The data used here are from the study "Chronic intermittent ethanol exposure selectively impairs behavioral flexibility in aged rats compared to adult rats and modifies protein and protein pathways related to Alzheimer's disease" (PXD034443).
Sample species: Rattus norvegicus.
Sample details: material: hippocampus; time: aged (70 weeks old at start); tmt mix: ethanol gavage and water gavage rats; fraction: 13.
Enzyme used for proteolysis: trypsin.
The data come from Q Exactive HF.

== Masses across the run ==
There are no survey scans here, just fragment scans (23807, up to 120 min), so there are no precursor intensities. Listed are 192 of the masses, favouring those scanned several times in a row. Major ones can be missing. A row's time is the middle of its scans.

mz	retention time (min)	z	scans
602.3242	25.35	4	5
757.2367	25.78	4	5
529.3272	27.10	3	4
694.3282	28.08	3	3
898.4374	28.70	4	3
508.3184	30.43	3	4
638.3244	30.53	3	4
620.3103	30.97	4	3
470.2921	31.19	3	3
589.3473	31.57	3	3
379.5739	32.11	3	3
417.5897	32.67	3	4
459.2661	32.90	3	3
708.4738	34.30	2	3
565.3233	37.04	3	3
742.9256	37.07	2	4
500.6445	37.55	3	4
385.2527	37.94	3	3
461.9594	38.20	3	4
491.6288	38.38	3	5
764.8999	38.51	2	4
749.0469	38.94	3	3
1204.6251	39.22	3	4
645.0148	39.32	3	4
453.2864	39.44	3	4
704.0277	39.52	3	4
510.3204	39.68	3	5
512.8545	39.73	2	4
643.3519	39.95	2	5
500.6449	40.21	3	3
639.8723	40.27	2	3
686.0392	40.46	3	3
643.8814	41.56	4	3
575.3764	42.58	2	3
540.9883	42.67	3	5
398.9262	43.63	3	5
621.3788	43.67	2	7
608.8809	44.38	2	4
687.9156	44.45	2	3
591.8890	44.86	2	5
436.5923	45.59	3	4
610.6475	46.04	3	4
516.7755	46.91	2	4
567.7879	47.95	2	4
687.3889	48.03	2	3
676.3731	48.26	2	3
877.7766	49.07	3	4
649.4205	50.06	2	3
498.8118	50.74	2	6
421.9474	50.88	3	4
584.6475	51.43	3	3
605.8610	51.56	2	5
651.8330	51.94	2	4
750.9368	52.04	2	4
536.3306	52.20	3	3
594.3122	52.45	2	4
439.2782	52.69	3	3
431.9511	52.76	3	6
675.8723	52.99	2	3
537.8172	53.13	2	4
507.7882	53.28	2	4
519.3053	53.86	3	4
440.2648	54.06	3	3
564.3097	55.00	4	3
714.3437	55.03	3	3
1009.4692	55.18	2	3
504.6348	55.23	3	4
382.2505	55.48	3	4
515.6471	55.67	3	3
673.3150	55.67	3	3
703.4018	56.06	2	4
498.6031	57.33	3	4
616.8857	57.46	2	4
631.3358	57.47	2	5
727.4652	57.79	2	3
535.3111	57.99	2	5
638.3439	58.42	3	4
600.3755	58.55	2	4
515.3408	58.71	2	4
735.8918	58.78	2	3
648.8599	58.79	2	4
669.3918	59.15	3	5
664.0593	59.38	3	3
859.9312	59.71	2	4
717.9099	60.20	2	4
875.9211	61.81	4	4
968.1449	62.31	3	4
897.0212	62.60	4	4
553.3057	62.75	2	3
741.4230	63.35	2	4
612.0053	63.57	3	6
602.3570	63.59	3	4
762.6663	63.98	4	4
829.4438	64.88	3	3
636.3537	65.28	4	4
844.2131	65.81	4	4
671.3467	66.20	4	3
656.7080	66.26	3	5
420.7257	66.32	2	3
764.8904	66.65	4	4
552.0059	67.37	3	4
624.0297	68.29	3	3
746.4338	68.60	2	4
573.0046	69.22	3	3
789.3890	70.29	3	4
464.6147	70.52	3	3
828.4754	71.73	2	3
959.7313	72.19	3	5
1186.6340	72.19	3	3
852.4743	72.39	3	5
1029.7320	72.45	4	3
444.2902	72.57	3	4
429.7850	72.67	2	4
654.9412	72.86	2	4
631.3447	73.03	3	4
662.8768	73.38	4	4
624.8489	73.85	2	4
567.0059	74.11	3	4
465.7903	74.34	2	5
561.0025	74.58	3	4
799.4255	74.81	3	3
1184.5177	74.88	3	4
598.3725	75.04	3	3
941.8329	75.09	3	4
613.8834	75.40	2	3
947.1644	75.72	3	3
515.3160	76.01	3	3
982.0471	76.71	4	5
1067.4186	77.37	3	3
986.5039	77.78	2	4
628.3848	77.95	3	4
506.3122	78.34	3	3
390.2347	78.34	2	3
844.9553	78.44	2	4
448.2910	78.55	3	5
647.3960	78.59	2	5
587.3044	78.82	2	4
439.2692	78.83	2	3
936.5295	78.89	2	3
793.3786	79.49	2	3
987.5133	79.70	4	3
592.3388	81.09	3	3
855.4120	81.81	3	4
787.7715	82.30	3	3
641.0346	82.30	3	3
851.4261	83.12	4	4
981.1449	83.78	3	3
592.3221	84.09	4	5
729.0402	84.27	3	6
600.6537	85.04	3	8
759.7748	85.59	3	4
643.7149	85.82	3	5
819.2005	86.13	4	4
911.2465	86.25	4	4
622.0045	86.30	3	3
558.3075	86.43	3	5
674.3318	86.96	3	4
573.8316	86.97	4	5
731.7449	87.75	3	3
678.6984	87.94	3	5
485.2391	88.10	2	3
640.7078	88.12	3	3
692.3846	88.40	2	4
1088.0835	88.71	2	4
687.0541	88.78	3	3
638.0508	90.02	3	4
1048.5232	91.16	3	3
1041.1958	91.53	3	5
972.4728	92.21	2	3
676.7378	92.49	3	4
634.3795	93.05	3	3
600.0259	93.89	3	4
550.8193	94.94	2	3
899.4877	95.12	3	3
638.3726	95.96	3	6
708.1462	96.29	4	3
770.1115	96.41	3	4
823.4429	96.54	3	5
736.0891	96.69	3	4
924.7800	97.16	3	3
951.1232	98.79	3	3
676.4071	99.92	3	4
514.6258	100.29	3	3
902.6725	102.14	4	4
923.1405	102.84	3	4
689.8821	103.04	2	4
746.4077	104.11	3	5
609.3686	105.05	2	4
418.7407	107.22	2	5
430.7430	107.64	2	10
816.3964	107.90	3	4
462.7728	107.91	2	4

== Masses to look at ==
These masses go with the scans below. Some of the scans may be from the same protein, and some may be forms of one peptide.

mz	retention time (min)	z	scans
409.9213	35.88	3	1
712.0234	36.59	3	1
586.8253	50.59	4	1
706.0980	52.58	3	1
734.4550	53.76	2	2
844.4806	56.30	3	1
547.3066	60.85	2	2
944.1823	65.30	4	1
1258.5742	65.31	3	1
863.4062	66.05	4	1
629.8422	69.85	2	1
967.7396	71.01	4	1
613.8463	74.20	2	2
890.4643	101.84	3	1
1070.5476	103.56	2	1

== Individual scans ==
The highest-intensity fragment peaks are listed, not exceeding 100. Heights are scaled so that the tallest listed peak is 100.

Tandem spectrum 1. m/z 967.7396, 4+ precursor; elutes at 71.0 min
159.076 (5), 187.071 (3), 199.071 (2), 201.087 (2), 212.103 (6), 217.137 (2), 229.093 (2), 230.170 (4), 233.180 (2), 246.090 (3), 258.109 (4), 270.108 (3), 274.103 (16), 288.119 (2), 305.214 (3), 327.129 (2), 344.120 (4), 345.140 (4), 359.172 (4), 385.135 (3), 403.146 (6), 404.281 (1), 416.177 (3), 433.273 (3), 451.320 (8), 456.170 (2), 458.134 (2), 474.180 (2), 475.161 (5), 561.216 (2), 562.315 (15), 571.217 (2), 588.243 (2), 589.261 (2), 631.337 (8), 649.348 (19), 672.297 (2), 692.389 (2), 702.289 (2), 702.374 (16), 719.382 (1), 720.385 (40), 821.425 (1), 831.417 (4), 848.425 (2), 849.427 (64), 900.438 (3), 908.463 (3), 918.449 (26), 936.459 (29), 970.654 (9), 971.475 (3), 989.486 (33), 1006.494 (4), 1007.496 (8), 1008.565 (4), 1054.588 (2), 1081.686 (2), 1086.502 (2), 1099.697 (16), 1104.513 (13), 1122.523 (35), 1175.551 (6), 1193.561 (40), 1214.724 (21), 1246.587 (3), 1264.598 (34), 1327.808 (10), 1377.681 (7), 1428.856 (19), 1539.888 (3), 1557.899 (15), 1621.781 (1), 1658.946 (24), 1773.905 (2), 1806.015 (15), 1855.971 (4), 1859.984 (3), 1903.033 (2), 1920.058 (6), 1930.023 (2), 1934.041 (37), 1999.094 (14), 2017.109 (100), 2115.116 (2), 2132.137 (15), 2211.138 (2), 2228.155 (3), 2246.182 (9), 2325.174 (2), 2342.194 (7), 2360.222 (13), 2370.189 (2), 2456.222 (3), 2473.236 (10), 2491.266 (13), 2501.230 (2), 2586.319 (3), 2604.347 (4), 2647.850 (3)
Peaks accounted for:
y(1): 451.320
y(3): 970.654
y(4): 1099.697
y(5): 1214.724
y(6): 1327.808
y(7): 1428.856
y(8): 1557.899
y(9): 1658.946
y(10): 1806.015
y(11): 1920.058
y(12): 2017.109
y(13): 2132.137
y(14): 2246.182
y(15): 2360.222
y(16): 2491.266
y(17): 2604.347
b(2): 433.273
b(3): 562.315
b(4): 649.348
b(5): 720.385
b(6): 849.427
b(7): 936.459
b(8): 1007.496
b(9): 1122.523
b(10): 1193.561
b(11): 1264.598
b(12): 1377.681
y(4)-H2O: 1081.686
y(8)-H2O: 1539.888
y(11)-NH3: 1903.033
y(12)-H2O: 1999.094
y(13)-NH3: 2115.116
y(14)-H2O: 2228.155
y(15)-H2O: 2342.194
y(16)-H2O: 2473.236
y(17)-H2O: 2586.319
b(4)-H2O: 631.337
b(5)-H2O: 702.374
b(6)-H2O: 831.417
b(7)-H2O: 918.449
b(8)-H2O: 989.486
b(9)-H2O: 1104.513
b(10)-H2O: 1175.551
b(11)-H2O: 1246.587
a(5): 692.389
a(7): 908.463
SA internal: 159.076
AD internal: 187.071
AE internal: 201.087
PN internal: 212.103
NN internal: 229.093
MN internal: 246.090
ADA internal: 258.109
AES-H2O internal: 270.108
SAD internal: 274.103
AES internal: 288.119
NDP internal: 327.129
NND internal: 344.120
SADA internal: 345.140
IMN internal: 359.172
ESAD internal: 403.146
MNND internal: 475.161
PNFTE internal: 589.261
intact tag: 305.214
ID: (+304.21)-GAESAESADAAIMNNDPNFTETIDESK(+304.21)K(+304.21) (prob. 99%)
Source protein: Contactin associated protein 2 (Cntnap2, A0A8I6GH02)

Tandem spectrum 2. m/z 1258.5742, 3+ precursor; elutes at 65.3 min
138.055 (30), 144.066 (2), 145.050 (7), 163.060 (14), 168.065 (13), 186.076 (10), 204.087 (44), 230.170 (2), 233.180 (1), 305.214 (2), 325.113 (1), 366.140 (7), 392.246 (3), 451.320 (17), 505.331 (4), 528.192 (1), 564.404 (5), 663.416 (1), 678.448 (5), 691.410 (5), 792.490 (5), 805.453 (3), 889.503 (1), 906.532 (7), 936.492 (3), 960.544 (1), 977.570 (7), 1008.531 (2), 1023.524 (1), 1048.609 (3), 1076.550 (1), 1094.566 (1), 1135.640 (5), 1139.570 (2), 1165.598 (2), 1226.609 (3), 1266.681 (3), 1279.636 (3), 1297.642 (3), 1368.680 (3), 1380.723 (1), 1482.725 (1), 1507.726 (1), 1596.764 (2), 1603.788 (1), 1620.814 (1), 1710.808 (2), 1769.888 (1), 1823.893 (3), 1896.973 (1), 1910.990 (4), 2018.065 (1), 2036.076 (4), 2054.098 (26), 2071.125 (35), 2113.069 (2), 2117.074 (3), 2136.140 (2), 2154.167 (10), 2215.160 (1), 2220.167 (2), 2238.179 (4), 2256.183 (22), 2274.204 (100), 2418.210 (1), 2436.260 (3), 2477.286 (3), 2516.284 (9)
Peaks accounted for:
y(1): 451.320
y(2): 564.404
y(3): 678.448
y(4): 792.490
y(5): 906.532
y(6): 977.570
y(7): 1048.609
y(8): 1135.640
y(9): 1266.681
y(10): 1380.723
b(1): 392.246
b(2): 505.331
b(3): 691.410
b(4): 805.453
b(5): 936.492
b(6): 1023.524
b(7): 1094.566
b(8): 1165.598
b(9): 1279.636
b(11): 1507.726
b(12): 1620.814
y(5)-NH3: 889.503
y(6)-NH3: 960.544
b(7)-H2O: 1076.550
b(12)-NH3: 1603.788
a(3): 663.416
oxonium HexNAc fragment: 138.055
oxonium HexNAc fragment: 144.066
oxonium HexNAc-2H2O: 168.065
oxonium HexNAc-H2O: 186.076
oxonium HexNAc: 204.087
oxonium HexHexNAc: 366.140
oxonium Hex2HexNAc: 528.192
Y0: 2071.125
Y1: 2274.204
Y2: 2477.286
intact tag: 305.214
ID: (+304.21)-SLWN(+1702.58)MSAANNNIK(+304.21) (prob. 90%)
Source protein: Oligodendrocyte-myelin glycoprotein (Omg, F7EYB9)

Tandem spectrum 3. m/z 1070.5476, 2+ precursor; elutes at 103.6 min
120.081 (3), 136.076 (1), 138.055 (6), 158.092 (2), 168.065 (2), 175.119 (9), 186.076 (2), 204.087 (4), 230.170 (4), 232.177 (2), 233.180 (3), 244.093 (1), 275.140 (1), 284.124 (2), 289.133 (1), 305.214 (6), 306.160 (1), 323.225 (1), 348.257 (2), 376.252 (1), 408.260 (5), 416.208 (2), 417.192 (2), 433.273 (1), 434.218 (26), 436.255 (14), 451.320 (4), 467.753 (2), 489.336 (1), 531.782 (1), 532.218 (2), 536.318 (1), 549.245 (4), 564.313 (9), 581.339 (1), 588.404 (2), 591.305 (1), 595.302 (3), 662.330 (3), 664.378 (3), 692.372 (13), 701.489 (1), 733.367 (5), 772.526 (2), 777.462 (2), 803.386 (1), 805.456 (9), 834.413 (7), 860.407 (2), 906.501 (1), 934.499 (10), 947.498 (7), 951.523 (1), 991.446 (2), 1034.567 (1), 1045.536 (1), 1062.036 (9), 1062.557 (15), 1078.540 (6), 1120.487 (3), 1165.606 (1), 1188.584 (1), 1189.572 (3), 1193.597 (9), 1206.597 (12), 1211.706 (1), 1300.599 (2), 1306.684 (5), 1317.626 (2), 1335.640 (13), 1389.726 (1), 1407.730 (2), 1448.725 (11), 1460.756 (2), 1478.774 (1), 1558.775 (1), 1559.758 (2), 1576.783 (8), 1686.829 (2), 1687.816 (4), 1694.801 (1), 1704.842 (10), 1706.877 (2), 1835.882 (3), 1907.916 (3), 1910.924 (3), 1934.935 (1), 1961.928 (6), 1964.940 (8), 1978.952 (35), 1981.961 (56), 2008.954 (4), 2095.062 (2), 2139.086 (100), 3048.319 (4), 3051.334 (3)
Peaks accounted for:
y(1): 175.119
y(2): 306.160
y(3): 434.218
y(4): 549.245
y(5): 662.330
y(6): 733.367
y(7): 834.413
y(8): 947.498
y(9): 1078.540
y(10): 1206.597
y(11): 1335.640
y(12): 1448.725
y(13): 1576.783
y(14): 1704.842
b(1): 436.255
b(2): 564.313
b(3): 692.372
b(4): 805.456
b(5): 934.499
b(6): 1062.557
b(7): 1193.597
b(8): 1306.684
b(9): 1407.730
b(10): 1478.774
b(12): 1706.877
y(1)-NH3: 158.092
y(2)-NH3: 289.133
y(3)-H2O: 416.208
y(3)-NH3: 417.192
y(4)-NH3: 532.218
y(10)-H2O: 1188.584
y(10)-NH3: 1189.572
y(11)-H2O: 1317.626
y(13)-H2O: 1558.775
y(13)-NH3: 1559.758
y(14)-H2O: 1686.829
y(14)-NH3: 1687.816
b(6)-NH3: 1045.536
b(9)-H2O: 1389.726
b(10)-H2O: 1460.756
a(1): 408.260
a(2): 536.318
a(3): 664.378
a(4): 777.462
a(5): 906.501
a(6): 1034.567
a(7): 1165.606
precursor-NH3²⁺: 1062.036
DQ internal: 244.093
intact tag: 305.214
ID: (+304.21)-MQQLEQMLTALDQMR (prob. 99%)
Source protein: Signal transducer and activator of transcription 3 (Stat3, P52631)

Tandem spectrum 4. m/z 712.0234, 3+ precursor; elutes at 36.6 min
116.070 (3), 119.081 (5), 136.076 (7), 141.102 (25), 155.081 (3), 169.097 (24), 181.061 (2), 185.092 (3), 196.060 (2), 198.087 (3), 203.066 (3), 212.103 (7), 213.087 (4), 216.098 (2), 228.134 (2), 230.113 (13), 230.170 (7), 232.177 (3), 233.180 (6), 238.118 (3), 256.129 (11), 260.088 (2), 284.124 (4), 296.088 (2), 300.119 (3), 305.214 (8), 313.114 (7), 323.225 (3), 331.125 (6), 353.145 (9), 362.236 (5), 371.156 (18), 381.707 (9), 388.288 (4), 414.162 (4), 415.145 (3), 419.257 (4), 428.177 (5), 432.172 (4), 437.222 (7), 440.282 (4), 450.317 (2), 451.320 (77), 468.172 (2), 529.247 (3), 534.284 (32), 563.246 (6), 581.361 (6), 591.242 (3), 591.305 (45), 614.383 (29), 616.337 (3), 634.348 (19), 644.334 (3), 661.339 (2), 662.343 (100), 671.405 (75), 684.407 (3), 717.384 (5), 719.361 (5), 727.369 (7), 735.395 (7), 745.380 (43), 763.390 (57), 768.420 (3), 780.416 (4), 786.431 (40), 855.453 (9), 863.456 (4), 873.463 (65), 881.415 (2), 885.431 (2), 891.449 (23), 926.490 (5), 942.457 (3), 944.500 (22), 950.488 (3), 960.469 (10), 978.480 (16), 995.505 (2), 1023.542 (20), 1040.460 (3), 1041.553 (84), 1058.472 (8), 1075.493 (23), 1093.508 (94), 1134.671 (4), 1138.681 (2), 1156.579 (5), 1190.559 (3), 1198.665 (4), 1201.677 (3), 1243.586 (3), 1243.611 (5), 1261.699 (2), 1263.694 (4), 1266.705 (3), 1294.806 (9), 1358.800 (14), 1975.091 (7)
Peaks accounted for:
y(1): 451.320
y(2): 614.383
y(3): 671.405
y(4): 786.431
y(5): 873.463
y(6): 944.500
y(7): 1041.553
y(8): 1156.579
y(9): 1243.611
b(1): 362.236
b(2): 419.257
b(3): 534.284
b(4): 591.305
b(5): 662.343
b(6): 763.390
b(7): 891.449
b(8): 978.480
b(9): 1093.508
b(10): 1190.559
y(4)-H2O: 768.420
y(5)-H2O: 855.453
y(6)-H2O: 926.490
y(7)-H2O: 1023.542
b(5)-H2O: 644.334
b(6)-H2O: 745.380
b(8)-H2O: 960.469
b(9)-H2O: 1075.493
b(11)-H2O: 1243.586
a(5): 634.348
a(6): 735.395
a(7): 863.456
a(8): 950.488
PA-CO internal: 141.102
PA internal: 169.097
DP-CO internal: 185.092
QS-H2O internal: 198.087
SD internal: 203.066
TQ-H2O internal: 212.103
DP internal: 213.087
QS internal: 216.098
TQ internal: 230.113
PAS-H2O internal: 238.118
PAS internal: 256.129
SDG internal: 260.088
DPA internal: 284.124
SDP internal: 300.119
QSD-H2O internal: 313.114
QSD internal: 331.125
SDPA internal: 371.156
QSDP internal: 428.177
TQSD internal: 432.172
PASDGY internal: 591.242
imm Y: 136.076
intact tag: 305.214
ID: (+304.21)-GGDGATQSDPASDGYK(+304.21) (prob. 99%)
Source protein: Microtubule-associated protein 7 (Map7, F1MA82)

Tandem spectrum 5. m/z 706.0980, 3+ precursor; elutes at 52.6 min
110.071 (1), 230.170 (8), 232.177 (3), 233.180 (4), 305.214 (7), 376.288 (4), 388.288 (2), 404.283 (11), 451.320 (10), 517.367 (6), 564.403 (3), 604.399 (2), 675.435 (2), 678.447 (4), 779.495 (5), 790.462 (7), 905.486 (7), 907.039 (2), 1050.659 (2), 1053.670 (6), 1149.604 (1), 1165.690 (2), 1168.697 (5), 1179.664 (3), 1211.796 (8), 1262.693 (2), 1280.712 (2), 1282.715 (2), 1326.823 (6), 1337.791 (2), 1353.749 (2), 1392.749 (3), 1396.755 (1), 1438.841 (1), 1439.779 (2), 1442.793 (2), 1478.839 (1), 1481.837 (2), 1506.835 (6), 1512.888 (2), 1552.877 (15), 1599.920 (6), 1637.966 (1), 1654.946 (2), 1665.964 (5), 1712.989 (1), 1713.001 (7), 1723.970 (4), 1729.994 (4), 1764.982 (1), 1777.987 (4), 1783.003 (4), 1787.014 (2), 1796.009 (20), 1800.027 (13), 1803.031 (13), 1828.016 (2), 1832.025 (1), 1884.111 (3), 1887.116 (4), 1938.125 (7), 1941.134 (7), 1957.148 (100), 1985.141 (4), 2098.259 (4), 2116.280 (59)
Peaks accounted for:
y(1): 451.320
y(2): 564.403
y(3): 678.447
y(4): 779.495
y(5): 1211.796
y(6): 1326.823
y(8): 1512.888
y(9): 1599.920
y(10): 1713.001
b(1): 404.283
b(2): 517.367
b(3): 604.399
b(4): 675.435
b(5): 790.462
b(6): 905.486
b(7): 1337.791
b(8): 1438.841
b(9): 1552.877
b(10): 1665.964
a(1): 376.288
a(10): 1637.966
precursor: 2116.280
intact tag: 305.214
ID: (+304.21)-VLSADDK(+304.21)TNIK(+304.21) (prob. 99%)
Source protein: Hemoglobin subunit alpha-1/2 (Hba1, P01946) (or a close relative)

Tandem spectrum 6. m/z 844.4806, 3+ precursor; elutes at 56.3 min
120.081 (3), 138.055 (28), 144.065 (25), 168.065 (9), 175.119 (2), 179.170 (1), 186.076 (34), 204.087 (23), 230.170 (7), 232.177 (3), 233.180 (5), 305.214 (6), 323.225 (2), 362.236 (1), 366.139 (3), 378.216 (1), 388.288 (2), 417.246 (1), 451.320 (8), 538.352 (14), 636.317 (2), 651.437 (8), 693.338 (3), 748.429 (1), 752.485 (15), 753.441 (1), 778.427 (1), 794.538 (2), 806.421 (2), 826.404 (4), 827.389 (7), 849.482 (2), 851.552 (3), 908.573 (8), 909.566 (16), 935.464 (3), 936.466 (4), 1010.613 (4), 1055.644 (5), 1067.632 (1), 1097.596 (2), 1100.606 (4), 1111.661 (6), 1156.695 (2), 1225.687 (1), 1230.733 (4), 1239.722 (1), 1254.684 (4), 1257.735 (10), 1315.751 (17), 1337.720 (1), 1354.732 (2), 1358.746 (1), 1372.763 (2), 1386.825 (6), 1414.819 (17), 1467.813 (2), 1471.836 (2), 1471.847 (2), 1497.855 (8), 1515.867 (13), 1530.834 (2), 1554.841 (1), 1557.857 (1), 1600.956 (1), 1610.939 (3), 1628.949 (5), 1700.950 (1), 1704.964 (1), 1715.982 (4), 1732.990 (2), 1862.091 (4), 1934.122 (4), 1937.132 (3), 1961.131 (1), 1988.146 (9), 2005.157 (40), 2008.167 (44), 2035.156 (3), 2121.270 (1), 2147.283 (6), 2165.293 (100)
Peaks accounted for: -
ID: no confident match

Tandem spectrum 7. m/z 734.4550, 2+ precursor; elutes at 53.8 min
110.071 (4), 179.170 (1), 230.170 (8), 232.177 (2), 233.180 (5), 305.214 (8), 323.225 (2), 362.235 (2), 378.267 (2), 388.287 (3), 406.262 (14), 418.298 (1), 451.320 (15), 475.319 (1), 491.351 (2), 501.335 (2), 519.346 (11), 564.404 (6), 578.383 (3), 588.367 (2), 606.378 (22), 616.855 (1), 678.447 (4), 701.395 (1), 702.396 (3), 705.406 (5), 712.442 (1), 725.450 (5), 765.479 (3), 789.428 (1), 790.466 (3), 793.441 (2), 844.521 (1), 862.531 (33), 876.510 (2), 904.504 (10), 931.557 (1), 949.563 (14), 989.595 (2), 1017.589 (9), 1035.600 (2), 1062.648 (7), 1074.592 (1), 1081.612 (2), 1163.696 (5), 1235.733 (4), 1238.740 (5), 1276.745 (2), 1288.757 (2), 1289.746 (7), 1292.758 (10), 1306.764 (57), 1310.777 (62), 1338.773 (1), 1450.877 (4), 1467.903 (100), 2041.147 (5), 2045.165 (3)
Peaks accounted for:
y(1): 451.320
y(2): 564.404
y(3): 678.447
y(4): 765.479
y(5): 862.531
y(6): 949.563
y(7): 1062.648
b(1): 406.262
b(2): 519.346
b(3): 606.378
b(5): 790.466
b(6): 904.504
b(7): 1017.589
y(5)-H2O: 844.521
y(6)-H2O: 931.557
b(2)-H2O: 501.335
b(3)-H2O: 588.367
a(1): 378.267
a(2): 491.351
a(3): 578.383
a(6): 876.510
a(7): 989.595
precursor-H2O²⁺: 725.450
precursor: 1467.903
intact tag: 305.214
ID: (+304.21)-TLSPSNLK(+304.21) (prob. 99%)
Source protein: Microtubule-associated protein 7 (Map7, F1MA82)

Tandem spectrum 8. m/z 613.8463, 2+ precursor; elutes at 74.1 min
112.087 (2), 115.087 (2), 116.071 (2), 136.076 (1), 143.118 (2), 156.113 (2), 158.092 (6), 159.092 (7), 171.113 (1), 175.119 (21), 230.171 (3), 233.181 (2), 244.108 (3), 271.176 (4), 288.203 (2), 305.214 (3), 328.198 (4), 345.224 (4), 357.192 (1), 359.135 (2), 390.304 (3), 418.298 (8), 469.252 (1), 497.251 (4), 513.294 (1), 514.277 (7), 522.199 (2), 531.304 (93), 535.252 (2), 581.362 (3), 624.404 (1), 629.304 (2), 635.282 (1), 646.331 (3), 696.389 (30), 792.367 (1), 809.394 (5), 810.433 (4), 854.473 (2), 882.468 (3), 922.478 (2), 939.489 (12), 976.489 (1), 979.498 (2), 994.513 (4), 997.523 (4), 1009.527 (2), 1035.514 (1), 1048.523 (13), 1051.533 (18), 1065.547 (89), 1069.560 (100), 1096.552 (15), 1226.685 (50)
Peaks accounted for:
y(1): 175.119
y(2): 288.203
y(3): 345.224
y(4): 531.304
y(5): 646.331
y(6): 809.394
b(1): 418.298
b(2): 581.362
b(3): 696.389
b(4): 882.468
b(5): 939.489
y(1)-NH3: 158.092
y(2)-NH3: 271.176
y(3)-NH3: 328.198
y(4)-H2O: 513.294
y(4)-NH3: 514.277
y(5)-NH3: 629.304
y(6)-NH3: 792.367
a(1): 390.304
a(4): 854.473
precursor: 1226.685
WGL internal: 357.192
DWG internal: 359.135
YDWG internal: 522.199
imm R-NH3: 112.087
imm Y: 136.076
imm W: 159.092
intact tag: 305.214
ID: (+304.21)-LYDWGLR (prob. 99%)
Source protein: MICOS complex subunit (Apoo, M0R7V3)

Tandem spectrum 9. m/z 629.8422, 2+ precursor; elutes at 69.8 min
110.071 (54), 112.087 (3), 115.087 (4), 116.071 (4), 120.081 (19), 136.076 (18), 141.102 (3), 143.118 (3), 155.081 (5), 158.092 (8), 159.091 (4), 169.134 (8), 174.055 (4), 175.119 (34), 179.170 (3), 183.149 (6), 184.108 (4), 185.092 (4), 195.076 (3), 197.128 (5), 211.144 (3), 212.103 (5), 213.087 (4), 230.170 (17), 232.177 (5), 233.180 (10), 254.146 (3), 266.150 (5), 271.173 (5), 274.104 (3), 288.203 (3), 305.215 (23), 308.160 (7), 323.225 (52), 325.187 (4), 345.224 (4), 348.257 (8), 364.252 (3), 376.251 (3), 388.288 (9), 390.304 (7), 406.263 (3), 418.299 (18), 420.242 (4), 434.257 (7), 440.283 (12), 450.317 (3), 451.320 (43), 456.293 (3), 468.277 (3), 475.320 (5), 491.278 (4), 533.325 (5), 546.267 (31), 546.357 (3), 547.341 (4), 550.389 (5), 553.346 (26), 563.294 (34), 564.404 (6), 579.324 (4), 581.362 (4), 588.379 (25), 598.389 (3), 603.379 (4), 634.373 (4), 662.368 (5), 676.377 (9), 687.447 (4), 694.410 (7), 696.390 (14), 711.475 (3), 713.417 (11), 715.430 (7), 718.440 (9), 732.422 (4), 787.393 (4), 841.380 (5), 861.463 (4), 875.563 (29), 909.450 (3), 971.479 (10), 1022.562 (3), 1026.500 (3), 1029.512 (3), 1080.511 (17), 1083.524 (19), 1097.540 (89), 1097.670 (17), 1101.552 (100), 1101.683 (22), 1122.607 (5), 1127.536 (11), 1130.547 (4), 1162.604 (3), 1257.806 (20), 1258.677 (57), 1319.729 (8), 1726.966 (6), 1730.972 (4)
Against scan 8, this peptide measures about 31.99 Da heavier. Recurring here: scan 8's b(1), b(2), b(3), y(1), y(2) and y(3). Moved by the same mass: scan 8's b(5) to 971.479, y(4) to 563.294, y(6) to 841.380.
Peaks accounted for:
y(1): 175.119
y(2): 288.203
y(3): 345.224
y(4): 563.294
y(6): 841.380
b(1): 418.299
b(2): 581.362
b(3): 696.390
b(5): 971.479
y(1)-NH3: 158.092
y(2)-NH3: 271.173
y(4)-NH3: 546.267
a(1): 390.304
precursor: 1258.677
imm R-NH3: 112.087
imm Y: 136.076
imm W: 159.091
intact tag: 305.215
ID: (+304.21)-LYDW(+31.99)GLR (prob. 90%)
Source protein: MICOS complex subunit (Apoo, M0R7V3)

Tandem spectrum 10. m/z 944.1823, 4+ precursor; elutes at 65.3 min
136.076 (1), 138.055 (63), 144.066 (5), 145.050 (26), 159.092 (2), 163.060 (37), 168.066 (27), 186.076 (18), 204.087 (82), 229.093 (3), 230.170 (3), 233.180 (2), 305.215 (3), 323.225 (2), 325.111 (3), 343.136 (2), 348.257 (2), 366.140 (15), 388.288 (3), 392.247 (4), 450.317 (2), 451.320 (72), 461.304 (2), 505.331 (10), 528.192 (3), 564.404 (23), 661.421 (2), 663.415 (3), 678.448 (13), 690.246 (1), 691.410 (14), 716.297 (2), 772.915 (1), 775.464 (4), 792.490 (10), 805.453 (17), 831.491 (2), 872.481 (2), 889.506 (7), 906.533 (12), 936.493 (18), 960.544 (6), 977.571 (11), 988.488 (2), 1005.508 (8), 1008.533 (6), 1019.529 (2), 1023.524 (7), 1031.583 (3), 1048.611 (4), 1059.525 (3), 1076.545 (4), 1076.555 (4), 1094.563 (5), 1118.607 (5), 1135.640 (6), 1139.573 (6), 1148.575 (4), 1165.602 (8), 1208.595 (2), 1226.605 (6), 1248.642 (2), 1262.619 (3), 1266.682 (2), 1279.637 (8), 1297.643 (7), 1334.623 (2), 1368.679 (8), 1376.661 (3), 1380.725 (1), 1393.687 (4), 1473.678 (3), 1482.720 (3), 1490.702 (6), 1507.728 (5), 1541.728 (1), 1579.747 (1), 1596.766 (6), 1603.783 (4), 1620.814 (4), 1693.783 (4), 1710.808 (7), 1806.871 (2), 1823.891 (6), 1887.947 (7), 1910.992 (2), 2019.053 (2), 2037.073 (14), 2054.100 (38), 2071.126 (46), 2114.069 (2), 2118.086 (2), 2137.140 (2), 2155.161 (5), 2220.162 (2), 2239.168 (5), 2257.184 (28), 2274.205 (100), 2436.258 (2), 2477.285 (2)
Peaks accounted for:
y(1): 451.320
y(2): 564.404
y(3): 678.448
y(4): 792.490
y(5): 906.533
y(6): 977.571
y(7): 1048.611
y(8): 1135.640
y(9): 1266.682
y(10): 1380.725
b(1): 392.247
b(2): 505.331
b(3): 691.410
b(4): 805.453
b(5): 936.493
b(6): 1023.524
b(7): 1094.563
b(8): 1165.602
b(9): 1279.637
b(10): 1393.687
b(11): 1507.728
b(12): 1620.814
y(3)-NH3: 661.421
y(4)-NH3: 775.464
y(5)-NH3: 889.506
y(6)-NH3: 960.544
y(7)-NH3: 1031.583
y(8)-NH3: 1118.607
b(6)-H2O: 1005.508
b(7)-H2O: 1076.555
b(8)-NH3: 1148.575
b(9)-NH3: 1262.619
b(10)-NH3: 1376.661
b(11)-NH3: 1490.702
b(12)-NH3: 1603.783
a(3): 663.415
oxonium HexNAc fragment: 138.055
oxonium HexNAc fragment: 144.066
oxonium HexNAc-2H2O: 168.066
oxonium HexNAc-H2O: 186.076
oxonium HexNAc: 204.087
oxonium HexHexNAc: 366.140
oxonium Hex2HexNAc: 528.192
Y5³⁺: 988.488
Y0: 2071.126
Y1: 2274.205
Y2: 2477.285
NN internal: 229.093
NNN internal: 343.136
imm W: 159.092
intact tag: 305.215
ID: (+304.21)-SLWN(+1702.58)MSAANNNIK(+304.21) (prob. 90%)
Source protein: Oligodendrocyte-myelin glycoprotein (Omg, F7EYB9)

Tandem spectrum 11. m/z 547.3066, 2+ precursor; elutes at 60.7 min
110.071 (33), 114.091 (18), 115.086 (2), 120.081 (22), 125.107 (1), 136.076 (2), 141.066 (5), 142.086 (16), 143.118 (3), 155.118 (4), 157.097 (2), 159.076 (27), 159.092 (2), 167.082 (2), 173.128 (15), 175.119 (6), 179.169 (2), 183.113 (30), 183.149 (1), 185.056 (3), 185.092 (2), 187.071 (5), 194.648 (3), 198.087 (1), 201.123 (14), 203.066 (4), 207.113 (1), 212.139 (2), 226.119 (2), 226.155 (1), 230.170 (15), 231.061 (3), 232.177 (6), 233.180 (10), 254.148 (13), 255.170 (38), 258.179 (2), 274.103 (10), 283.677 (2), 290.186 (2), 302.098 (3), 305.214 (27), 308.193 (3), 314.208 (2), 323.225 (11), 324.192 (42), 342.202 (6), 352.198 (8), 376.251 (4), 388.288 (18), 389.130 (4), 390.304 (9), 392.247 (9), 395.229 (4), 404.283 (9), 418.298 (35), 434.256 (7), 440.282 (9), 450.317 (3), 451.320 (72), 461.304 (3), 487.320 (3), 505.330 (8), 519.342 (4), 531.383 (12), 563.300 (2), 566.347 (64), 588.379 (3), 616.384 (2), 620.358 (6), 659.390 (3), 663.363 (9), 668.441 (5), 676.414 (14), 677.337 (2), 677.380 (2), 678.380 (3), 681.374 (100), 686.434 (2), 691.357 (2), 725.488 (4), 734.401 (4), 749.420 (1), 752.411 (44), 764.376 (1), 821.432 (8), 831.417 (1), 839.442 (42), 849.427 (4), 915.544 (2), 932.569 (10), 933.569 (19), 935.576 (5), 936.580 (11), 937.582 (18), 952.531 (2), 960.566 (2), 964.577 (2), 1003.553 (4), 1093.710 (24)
Peaks accounted for:
y(1): 451.320
y(2): 566.347
y(3): 681.374
y(4): 752.411
y(5): 839.442
y(6): 952.531
b(1): 142.086
b(2): 255.170
b(3): 342.202
y(3)-H2O: 663.363
y(4)-H2O: 734.401
y(5)-H2O: 821.432
b(3)-H2O: 324.192
b(4)-H2O: 395.229
a(1): 114.091
a(3): 314.208
SA-H2O internal: 141.066
SA internal: 159.076
LS-CO internal: 173.128
LS-H2O internal: 183.113
AD internal: 187.071
LS internal: 201.123
DD-CO internal: 203.066
DD internal: 231.061
SAD internal: 274.103
ADD internal: 302.098
SADD internal: 389.130
intact tag: 305.214
ID: (+42.01)-VLSADDK(+304.21) (prob. 99%)
Source protein: Hemoglobin subunit alpha-1/2 (Hba1, P01946) (or a close relative)

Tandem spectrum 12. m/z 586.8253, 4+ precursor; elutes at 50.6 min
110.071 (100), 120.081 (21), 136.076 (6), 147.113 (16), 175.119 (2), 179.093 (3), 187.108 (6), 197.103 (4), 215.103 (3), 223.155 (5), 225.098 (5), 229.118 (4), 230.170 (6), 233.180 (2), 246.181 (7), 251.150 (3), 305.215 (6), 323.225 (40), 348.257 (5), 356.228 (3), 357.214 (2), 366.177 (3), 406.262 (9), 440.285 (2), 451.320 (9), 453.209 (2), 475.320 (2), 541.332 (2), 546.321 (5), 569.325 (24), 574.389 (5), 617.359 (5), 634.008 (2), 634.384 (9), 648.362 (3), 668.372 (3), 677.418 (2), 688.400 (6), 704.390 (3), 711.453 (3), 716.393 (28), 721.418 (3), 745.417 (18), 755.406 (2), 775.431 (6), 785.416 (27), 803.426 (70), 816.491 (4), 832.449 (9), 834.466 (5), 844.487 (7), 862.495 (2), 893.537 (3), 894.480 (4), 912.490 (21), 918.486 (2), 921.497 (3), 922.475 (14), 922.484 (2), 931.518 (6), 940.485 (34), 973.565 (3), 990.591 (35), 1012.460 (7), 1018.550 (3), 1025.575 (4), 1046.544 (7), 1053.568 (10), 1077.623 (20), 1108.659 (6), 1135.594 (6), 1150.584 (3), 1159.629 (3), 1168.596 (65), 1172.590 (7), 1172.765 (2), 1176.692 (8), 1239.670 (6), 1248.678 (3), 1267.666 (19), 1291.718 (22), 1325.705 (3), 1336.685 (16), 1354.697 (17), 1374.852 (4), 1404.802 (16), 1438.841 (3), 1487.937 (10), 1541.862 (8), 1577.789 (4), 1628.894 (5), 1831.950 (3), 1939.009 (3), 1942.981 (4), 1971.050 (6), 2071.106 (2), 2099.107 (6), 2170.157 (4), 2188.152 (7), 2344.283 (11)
Peaks accounted for:
y(1): 451.320
y(6): 893.537
y(7): 990.591
y(8): 1077.623
y(9): 1176.692
y(10): 1291.718
y(11): 1404.802
y(12): 1541.862
y(13): 1628.894
y(15): 1939.009
b(1): 406.262
b(2): 569.325
b(3): 716.393
b(4): 803.426
b(5): 940.485
b(6): 1053.568
b(7): 1168.596
b(8): 1267.666
b(9): 1354.697
y(7)-NH3: 973.565
b(4)-H2O: 785.416
b(5)-H2O: 922.475
b(7)-H2O: 1150.584
b(9)-H2O: 1336.685
b(12)-H2O: 1577.789
a(2): 541.332
a(3): 688.400
a(4): 775.431
a(5): 912.490
a(6): 1025.575
a(8): 1239.670
precursor: 2344.283
VS internal: 187.108
SH-CO internal: 197.103
DV internal: 215.103
HI-CO internal: 223.155
SH internal: 225.098
ID internal: 229.118
HI internal: 251.150
HID internal: 366.177
SHID internal: 453.209
imm H: 110.071
imm F: 120.081
imm Y: 136.076
intact tag: 305.215
ID: (+304.21)-TYFSHIDVSPGSAQVK(+304.21) (prob. 99%)
Source protein: Hemoglobin subunit alpha-1/2 (Hba1, P01946) (or a close relative)

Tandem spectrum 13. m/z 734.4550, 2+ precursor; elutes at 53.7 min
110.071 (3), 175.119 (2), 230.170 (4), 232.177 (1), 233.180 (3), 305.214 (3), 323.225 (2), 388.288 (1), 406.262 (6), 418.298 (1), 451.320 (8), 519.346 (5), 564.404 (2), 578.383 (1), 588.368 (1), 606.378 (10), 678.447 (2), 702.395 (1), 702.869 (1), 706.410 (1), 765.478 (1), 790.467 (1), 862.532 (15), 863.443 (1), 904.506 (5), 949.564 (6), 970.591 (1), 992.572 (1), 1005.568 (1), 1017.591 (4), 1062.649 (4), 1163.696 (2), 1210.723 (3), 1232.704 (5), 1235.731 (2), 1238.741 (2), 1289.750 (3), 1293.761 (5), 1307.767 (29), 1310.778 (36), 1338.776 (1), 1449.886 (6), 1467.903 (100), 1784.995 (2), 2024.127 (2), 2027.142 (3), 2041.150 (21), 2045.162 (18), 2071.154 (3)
The same precursor as scan 7 and at about the same time. Shared peaks include scan 7's b(7), y(1), y(2), y(3), y(4), y(5), y(6) and y(7).
Peaks accounted for:
y(1): 451.320
y(2): 564.404
y(3): 678.447
y(4): 765.478
y(5): 862.532
y(6): 949.564
y(7): 1062.649
b(1): 406.262
b(2): 519.346
b(3): 606.378
b(5): 790.467
b(6): 904.506
b(7): 1017.591
b(3)-H2O: 588.368
a(3): 578.383
precursor: 1467.903
intact tag: 305.214
ID: (+304.21)-TLSPSNLK(+304.21) (prob. 99%)
Source protein: Microtubule-associated protein 7 (Map7, F1MA82)

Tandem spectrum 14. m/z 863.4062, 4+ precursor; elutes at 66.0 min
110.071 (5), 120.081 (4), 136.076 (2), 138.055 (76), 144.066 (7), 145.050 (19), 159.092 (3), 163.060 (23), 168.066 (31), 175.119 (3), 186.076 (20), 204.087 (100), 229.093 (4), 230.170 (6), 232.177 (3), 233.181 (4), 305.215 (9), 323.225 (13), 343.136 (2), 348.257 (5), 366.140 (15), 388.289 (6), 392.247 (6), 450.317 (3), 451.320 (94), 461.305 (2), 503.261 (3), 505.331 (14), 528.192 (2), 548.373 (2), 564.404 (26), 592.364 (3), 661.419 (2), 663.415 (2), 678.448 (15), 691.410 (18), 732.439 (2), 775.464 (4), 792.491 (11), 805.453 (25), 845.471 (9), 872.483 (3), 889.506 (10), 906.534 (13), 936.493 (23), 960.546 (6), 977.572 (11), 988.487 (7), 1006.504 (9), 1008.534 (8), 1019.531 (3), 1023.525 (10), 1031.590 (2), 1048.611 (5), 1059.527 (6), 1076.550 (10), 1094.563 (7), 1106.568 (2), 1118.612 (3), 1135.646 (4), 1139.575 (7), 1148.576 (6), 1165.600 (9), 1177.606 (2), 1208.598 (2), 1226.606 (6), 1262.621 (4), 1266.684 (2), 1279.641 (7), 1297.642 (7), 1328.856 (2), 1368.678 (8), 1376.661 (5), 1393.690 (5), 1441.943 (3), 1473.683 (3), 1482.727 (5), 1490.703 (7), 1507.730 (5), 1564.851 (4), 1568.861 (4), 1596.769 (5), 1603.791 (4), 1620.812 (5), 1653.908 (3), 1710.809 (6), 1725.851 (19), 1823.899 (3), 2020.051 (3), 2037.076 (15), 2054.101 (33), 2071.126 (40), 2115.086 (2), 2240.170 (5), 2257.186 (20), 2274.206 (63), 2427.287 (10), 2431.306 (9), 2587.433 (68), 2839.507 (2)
Peaks accounted for:
y(1): 451.320
y(2): 564.404
y(3): 678.448
y(4): 792.491
y(5): 906.534
y(6): 977.572
y(7): 1048.611
y(8): 1135.646
y(9): 1266.684
b(1): 392.247
b(2): 505.331
b(3): 691.410
b(4): 805.453
b(5): 936.493
b(6): 1023.525
b(7): 1094.563
b(8): 1165.600
b(9): 1279.641
b(10): 1393.690
b(11): 1507.730
b(12): 1620.812
y(3)-NH3: 661.419
y(4)-NH3: 775.464
y(5)-NH3: 889.506
y(6)-NH3: 960.546
y(7)-NH3: 1031.590
y(8)-NH3: 1118.612
b(6)-NH3: 1006.504
b(7)-H2O: 1076.550
b(8)-NH3: 1148.576
b(9)-NH3: 1262.621
b(10)-NH3: 1376.661
b(11)-NH3: 1490.703
b(12)-NH3: 1603.791
a(3): 663.415
oxonium HexNAc fragment: 138.055
oxonium HexNAc fragment: 144.066
oxonium HexNAc-2H2O: 168.066
oxonium HexNAc-H2O: 186.076
oxonium HexNAc: 204.087
oxonium HexHexNAc: 366.140
oxonium Hex2HexNAc: 528.192
Y5³⁺: 988.487
Y0: 2071.126
Y1: 2274.206
NN internal: 229.093
NNN internal: 343.136
imm W: 159.092
intact tag: 305.215
ID: (+304.21)-SLWN(+1378.48)MSAANNNIK(+304.21) at M+1 (prob. 90%)
Source protein: Oligodendrocyte-myelin glycoprotein (Omg, F7EYB9)

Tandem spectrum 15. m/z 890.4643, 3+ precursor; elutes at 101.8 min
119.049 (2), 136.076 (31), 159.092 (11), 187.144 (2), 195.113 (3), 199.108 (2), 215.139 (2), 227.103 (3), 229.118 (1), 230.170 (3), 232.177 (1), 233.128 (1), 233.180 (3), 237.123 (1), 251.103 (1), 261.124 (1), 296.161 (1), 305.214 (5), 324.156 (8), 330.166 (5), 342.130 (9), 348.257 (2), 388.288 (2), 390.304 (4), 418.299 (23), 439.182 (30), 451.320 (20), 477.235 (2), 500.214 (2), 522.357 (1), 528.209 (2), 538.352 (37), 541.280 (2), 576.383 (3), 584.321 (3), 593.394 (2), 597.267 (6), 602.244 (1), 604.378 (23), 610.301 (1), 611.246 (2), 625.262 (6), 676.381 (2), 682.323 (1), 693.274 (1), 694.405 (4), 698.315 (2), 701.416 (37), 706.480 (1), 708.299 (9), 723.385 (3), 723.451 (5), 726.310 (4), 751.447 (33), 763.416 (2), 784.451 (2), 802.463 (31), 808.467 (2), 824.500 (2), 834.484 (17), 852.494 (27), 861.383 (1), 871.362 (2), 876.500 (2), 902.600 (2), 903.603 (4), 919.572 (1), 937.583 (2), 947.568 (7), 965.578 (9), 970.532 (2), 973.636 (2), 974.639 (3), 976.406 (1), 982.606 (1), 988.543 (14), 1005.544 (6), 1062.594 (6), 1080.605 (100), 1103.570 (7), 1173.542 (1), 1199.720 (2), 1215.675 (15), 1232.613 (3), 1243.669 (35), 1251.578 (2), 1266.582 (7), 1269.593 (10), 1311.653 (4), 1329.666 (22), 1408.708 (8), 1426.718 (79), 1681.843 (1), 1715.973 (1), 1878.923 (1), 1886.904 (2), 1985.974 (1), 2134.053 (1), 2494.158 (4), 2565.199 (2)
Peaks accounted for:
y(1): 451.320
y(2): 538.352
y(3): 701.416
y(4): 802.463
y(5): 988.543
y(6): 1103.570
y(7): 1232.613
y(8): 1329.666
y(9): 1426.718
b(1): 418.299
b(2): 604.378
b(3): 751.447
b(4): 852.494
b(5): 965.578
b(6): 1080.605
b(7): 1243.669
b(11): 1681.843
y(4)-H2O: 784.451
y(5)-H2O: 970.532
y(8)-H2O: 1311.653
y(9)-H2O: 1408.708
b(4)-H2O: 834.484
b(5)-H2O: 947.568
b(6)-H2O: 1062.594
a(1): 390.304
a(2): 576.383
a(3): 723.451
a(4): 824.500
a(5): 937.583
a(7): 1215.675
TL-CO internal: 187.144
PP internal: 195.113
PE-CO internal: 199.108
TL internal: 215.139
PE internal: 227.103
LD internal: 229.118
YP-CO internal: 233.128
YS internal: 251.103
YP internal: 261.124
PPE internal: 324.156
TLD internal: 330.166
PED internal: 342.130
PPED internal: 439.182
FTLD internal: 477.235
PEDW internal: 528.209
PPEDW internal: 625.262
PPEDWT internal: 726.310
imm Y: 136.076
imm W: 159.092
intact tag: 305.214
ID: (+304.21)-LWFTLDYPPEDWTYSK(+304.21) (prob. 99%)
Source protein: NADH-cytochrome b5 reductase 1 (Cyb5r1, Q5EB81)

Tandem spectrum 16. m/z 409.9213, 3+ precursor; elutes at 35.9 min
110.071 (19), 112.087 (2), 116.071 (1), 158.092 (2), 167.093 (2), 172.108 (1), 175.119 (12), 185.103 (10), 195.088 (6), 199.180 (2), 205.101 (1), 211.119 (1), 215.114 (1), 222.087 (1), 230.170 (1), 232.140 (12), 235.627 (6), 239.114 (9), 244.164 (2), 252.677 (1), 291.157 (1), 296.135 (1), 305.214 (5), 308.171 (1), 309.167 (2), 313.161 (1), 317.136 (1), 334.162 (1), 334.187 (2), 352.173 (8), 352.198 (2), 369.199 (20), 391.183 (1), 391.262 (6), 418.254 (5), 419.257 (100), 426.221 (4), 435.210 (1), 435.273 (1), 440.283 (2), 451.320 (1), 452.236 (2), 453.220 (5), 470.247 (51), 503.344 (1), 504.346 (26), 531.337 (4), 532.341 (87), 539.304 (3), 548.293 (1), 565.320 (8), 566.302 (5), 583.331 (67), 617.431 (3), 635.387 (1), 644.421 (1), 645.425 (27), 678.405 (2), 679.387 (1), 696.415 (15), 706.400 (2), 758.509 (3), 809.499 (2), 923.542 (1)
Peaks accounted for:
y(1): 175.119
y(2): 232.140
y(3): 369.199
y(3)²⁺: 185.103
y(4): 470.247
y(4)²⁺: 235.627
y(5): 583.331
y(6): 696.415
y(7): 809.499
b(1): 419.257
b(2): 532.341
b(3): 645.425
b(4): 758.509
y(1)-NH3: 158.092
y(2)-NH3: 215.114
y(3)-NH3: 352.173
y(4)-H2O: 452.236
y(4)-NH3: 453.220
y(5)-H2O: 565.320
y(5)-NH3: 566.302
y(6)-H2O: 678.405
y(6)-NH3: 679.387
a(1): 391.262
a(2): 504.346
a(3): 617.431
HG-CO internal: 167.093
HG internal: 195.088
TH-CO internal: 211.119
TH internal: 239.114
THG internal: 296.135
LTH-H2O internal: 334.187
LTH internal: 352.198
imm H: 110.071
imm R-NH3: 112.087
intact tag: 305.214
ID: (+304.21)-NILLTHGR (prob. 99%)
Source protein: Mast/stem cell growth factor receptor (Kit, Q63116)

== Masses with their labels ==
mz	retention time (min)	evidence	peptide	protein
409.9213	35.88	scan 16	(+304.21)-NILLTHGR	Kit
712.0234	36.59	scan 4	(+304.21)-GGDGATQSDPASDGYK(+304.21)	Map7
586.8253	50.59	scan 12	(+304.21)-TYFSHIDVSPGSAQVK(+304.21)	Hba1 (or a close relative)
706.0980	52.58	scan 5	(+304.21)-VLSADDK(+304.21)TNIK(+304.21)	Hba1 (or a close relative)
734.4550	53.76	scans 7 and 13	(+304.21)-TLSPSNLK(+304.21)	Map7
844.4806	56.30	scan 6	not assigned	-
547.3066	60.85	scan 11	(+42.01)-VLSADDK(+304.21)	Hba1 (or a close relative)
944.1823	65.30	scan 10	(+304.21)-SLWN(+1702.58)MSAANNNIK(+304.21)	Omg
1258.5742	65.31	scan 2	(+304.21)-SLWN(+1702.58)MSAANNNIK(+304.21)	Omg
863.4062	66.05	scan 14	(+304.21)-SLWN(+1378.48)MSAANNNIK(+304.21) at M+1	Omg
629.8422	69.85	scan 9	(+304.21)-LYDW(+31.99)GLR	Apoo
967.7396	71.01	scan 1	(+304.21)-GAESAESADAAIMNNDPNFTETIDESK(+304.21)K(+304.21)	Cntnap2
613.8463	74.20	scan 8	(+304.21)-LYDWGLR	Apoo
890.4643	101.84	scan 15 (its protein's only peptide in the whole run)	(+304.21)-LWFTLDYPPEDWTYSK(+304.21)	Cyb5r1 (rests on one peptide)
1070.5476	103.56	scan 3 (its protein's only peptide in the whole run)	(+304.21)-MQQLEQMLTALDQMR	Stat3 (rests on one peptide)

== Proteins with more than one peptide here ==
- Scans 4, 7 and 13: 2 peptides of Microtubule-associated protein 7 (Map7, F1MA82). These scans cover residues 13-28 and 320-327 of its 731 residues.
- Scans 5, 11 and 12: 3 peptides of Hemoglobin subunit alpha-1/2 (Hba1, P01946). These scans cover residues 2-12 and 42-57 of its 142 residues.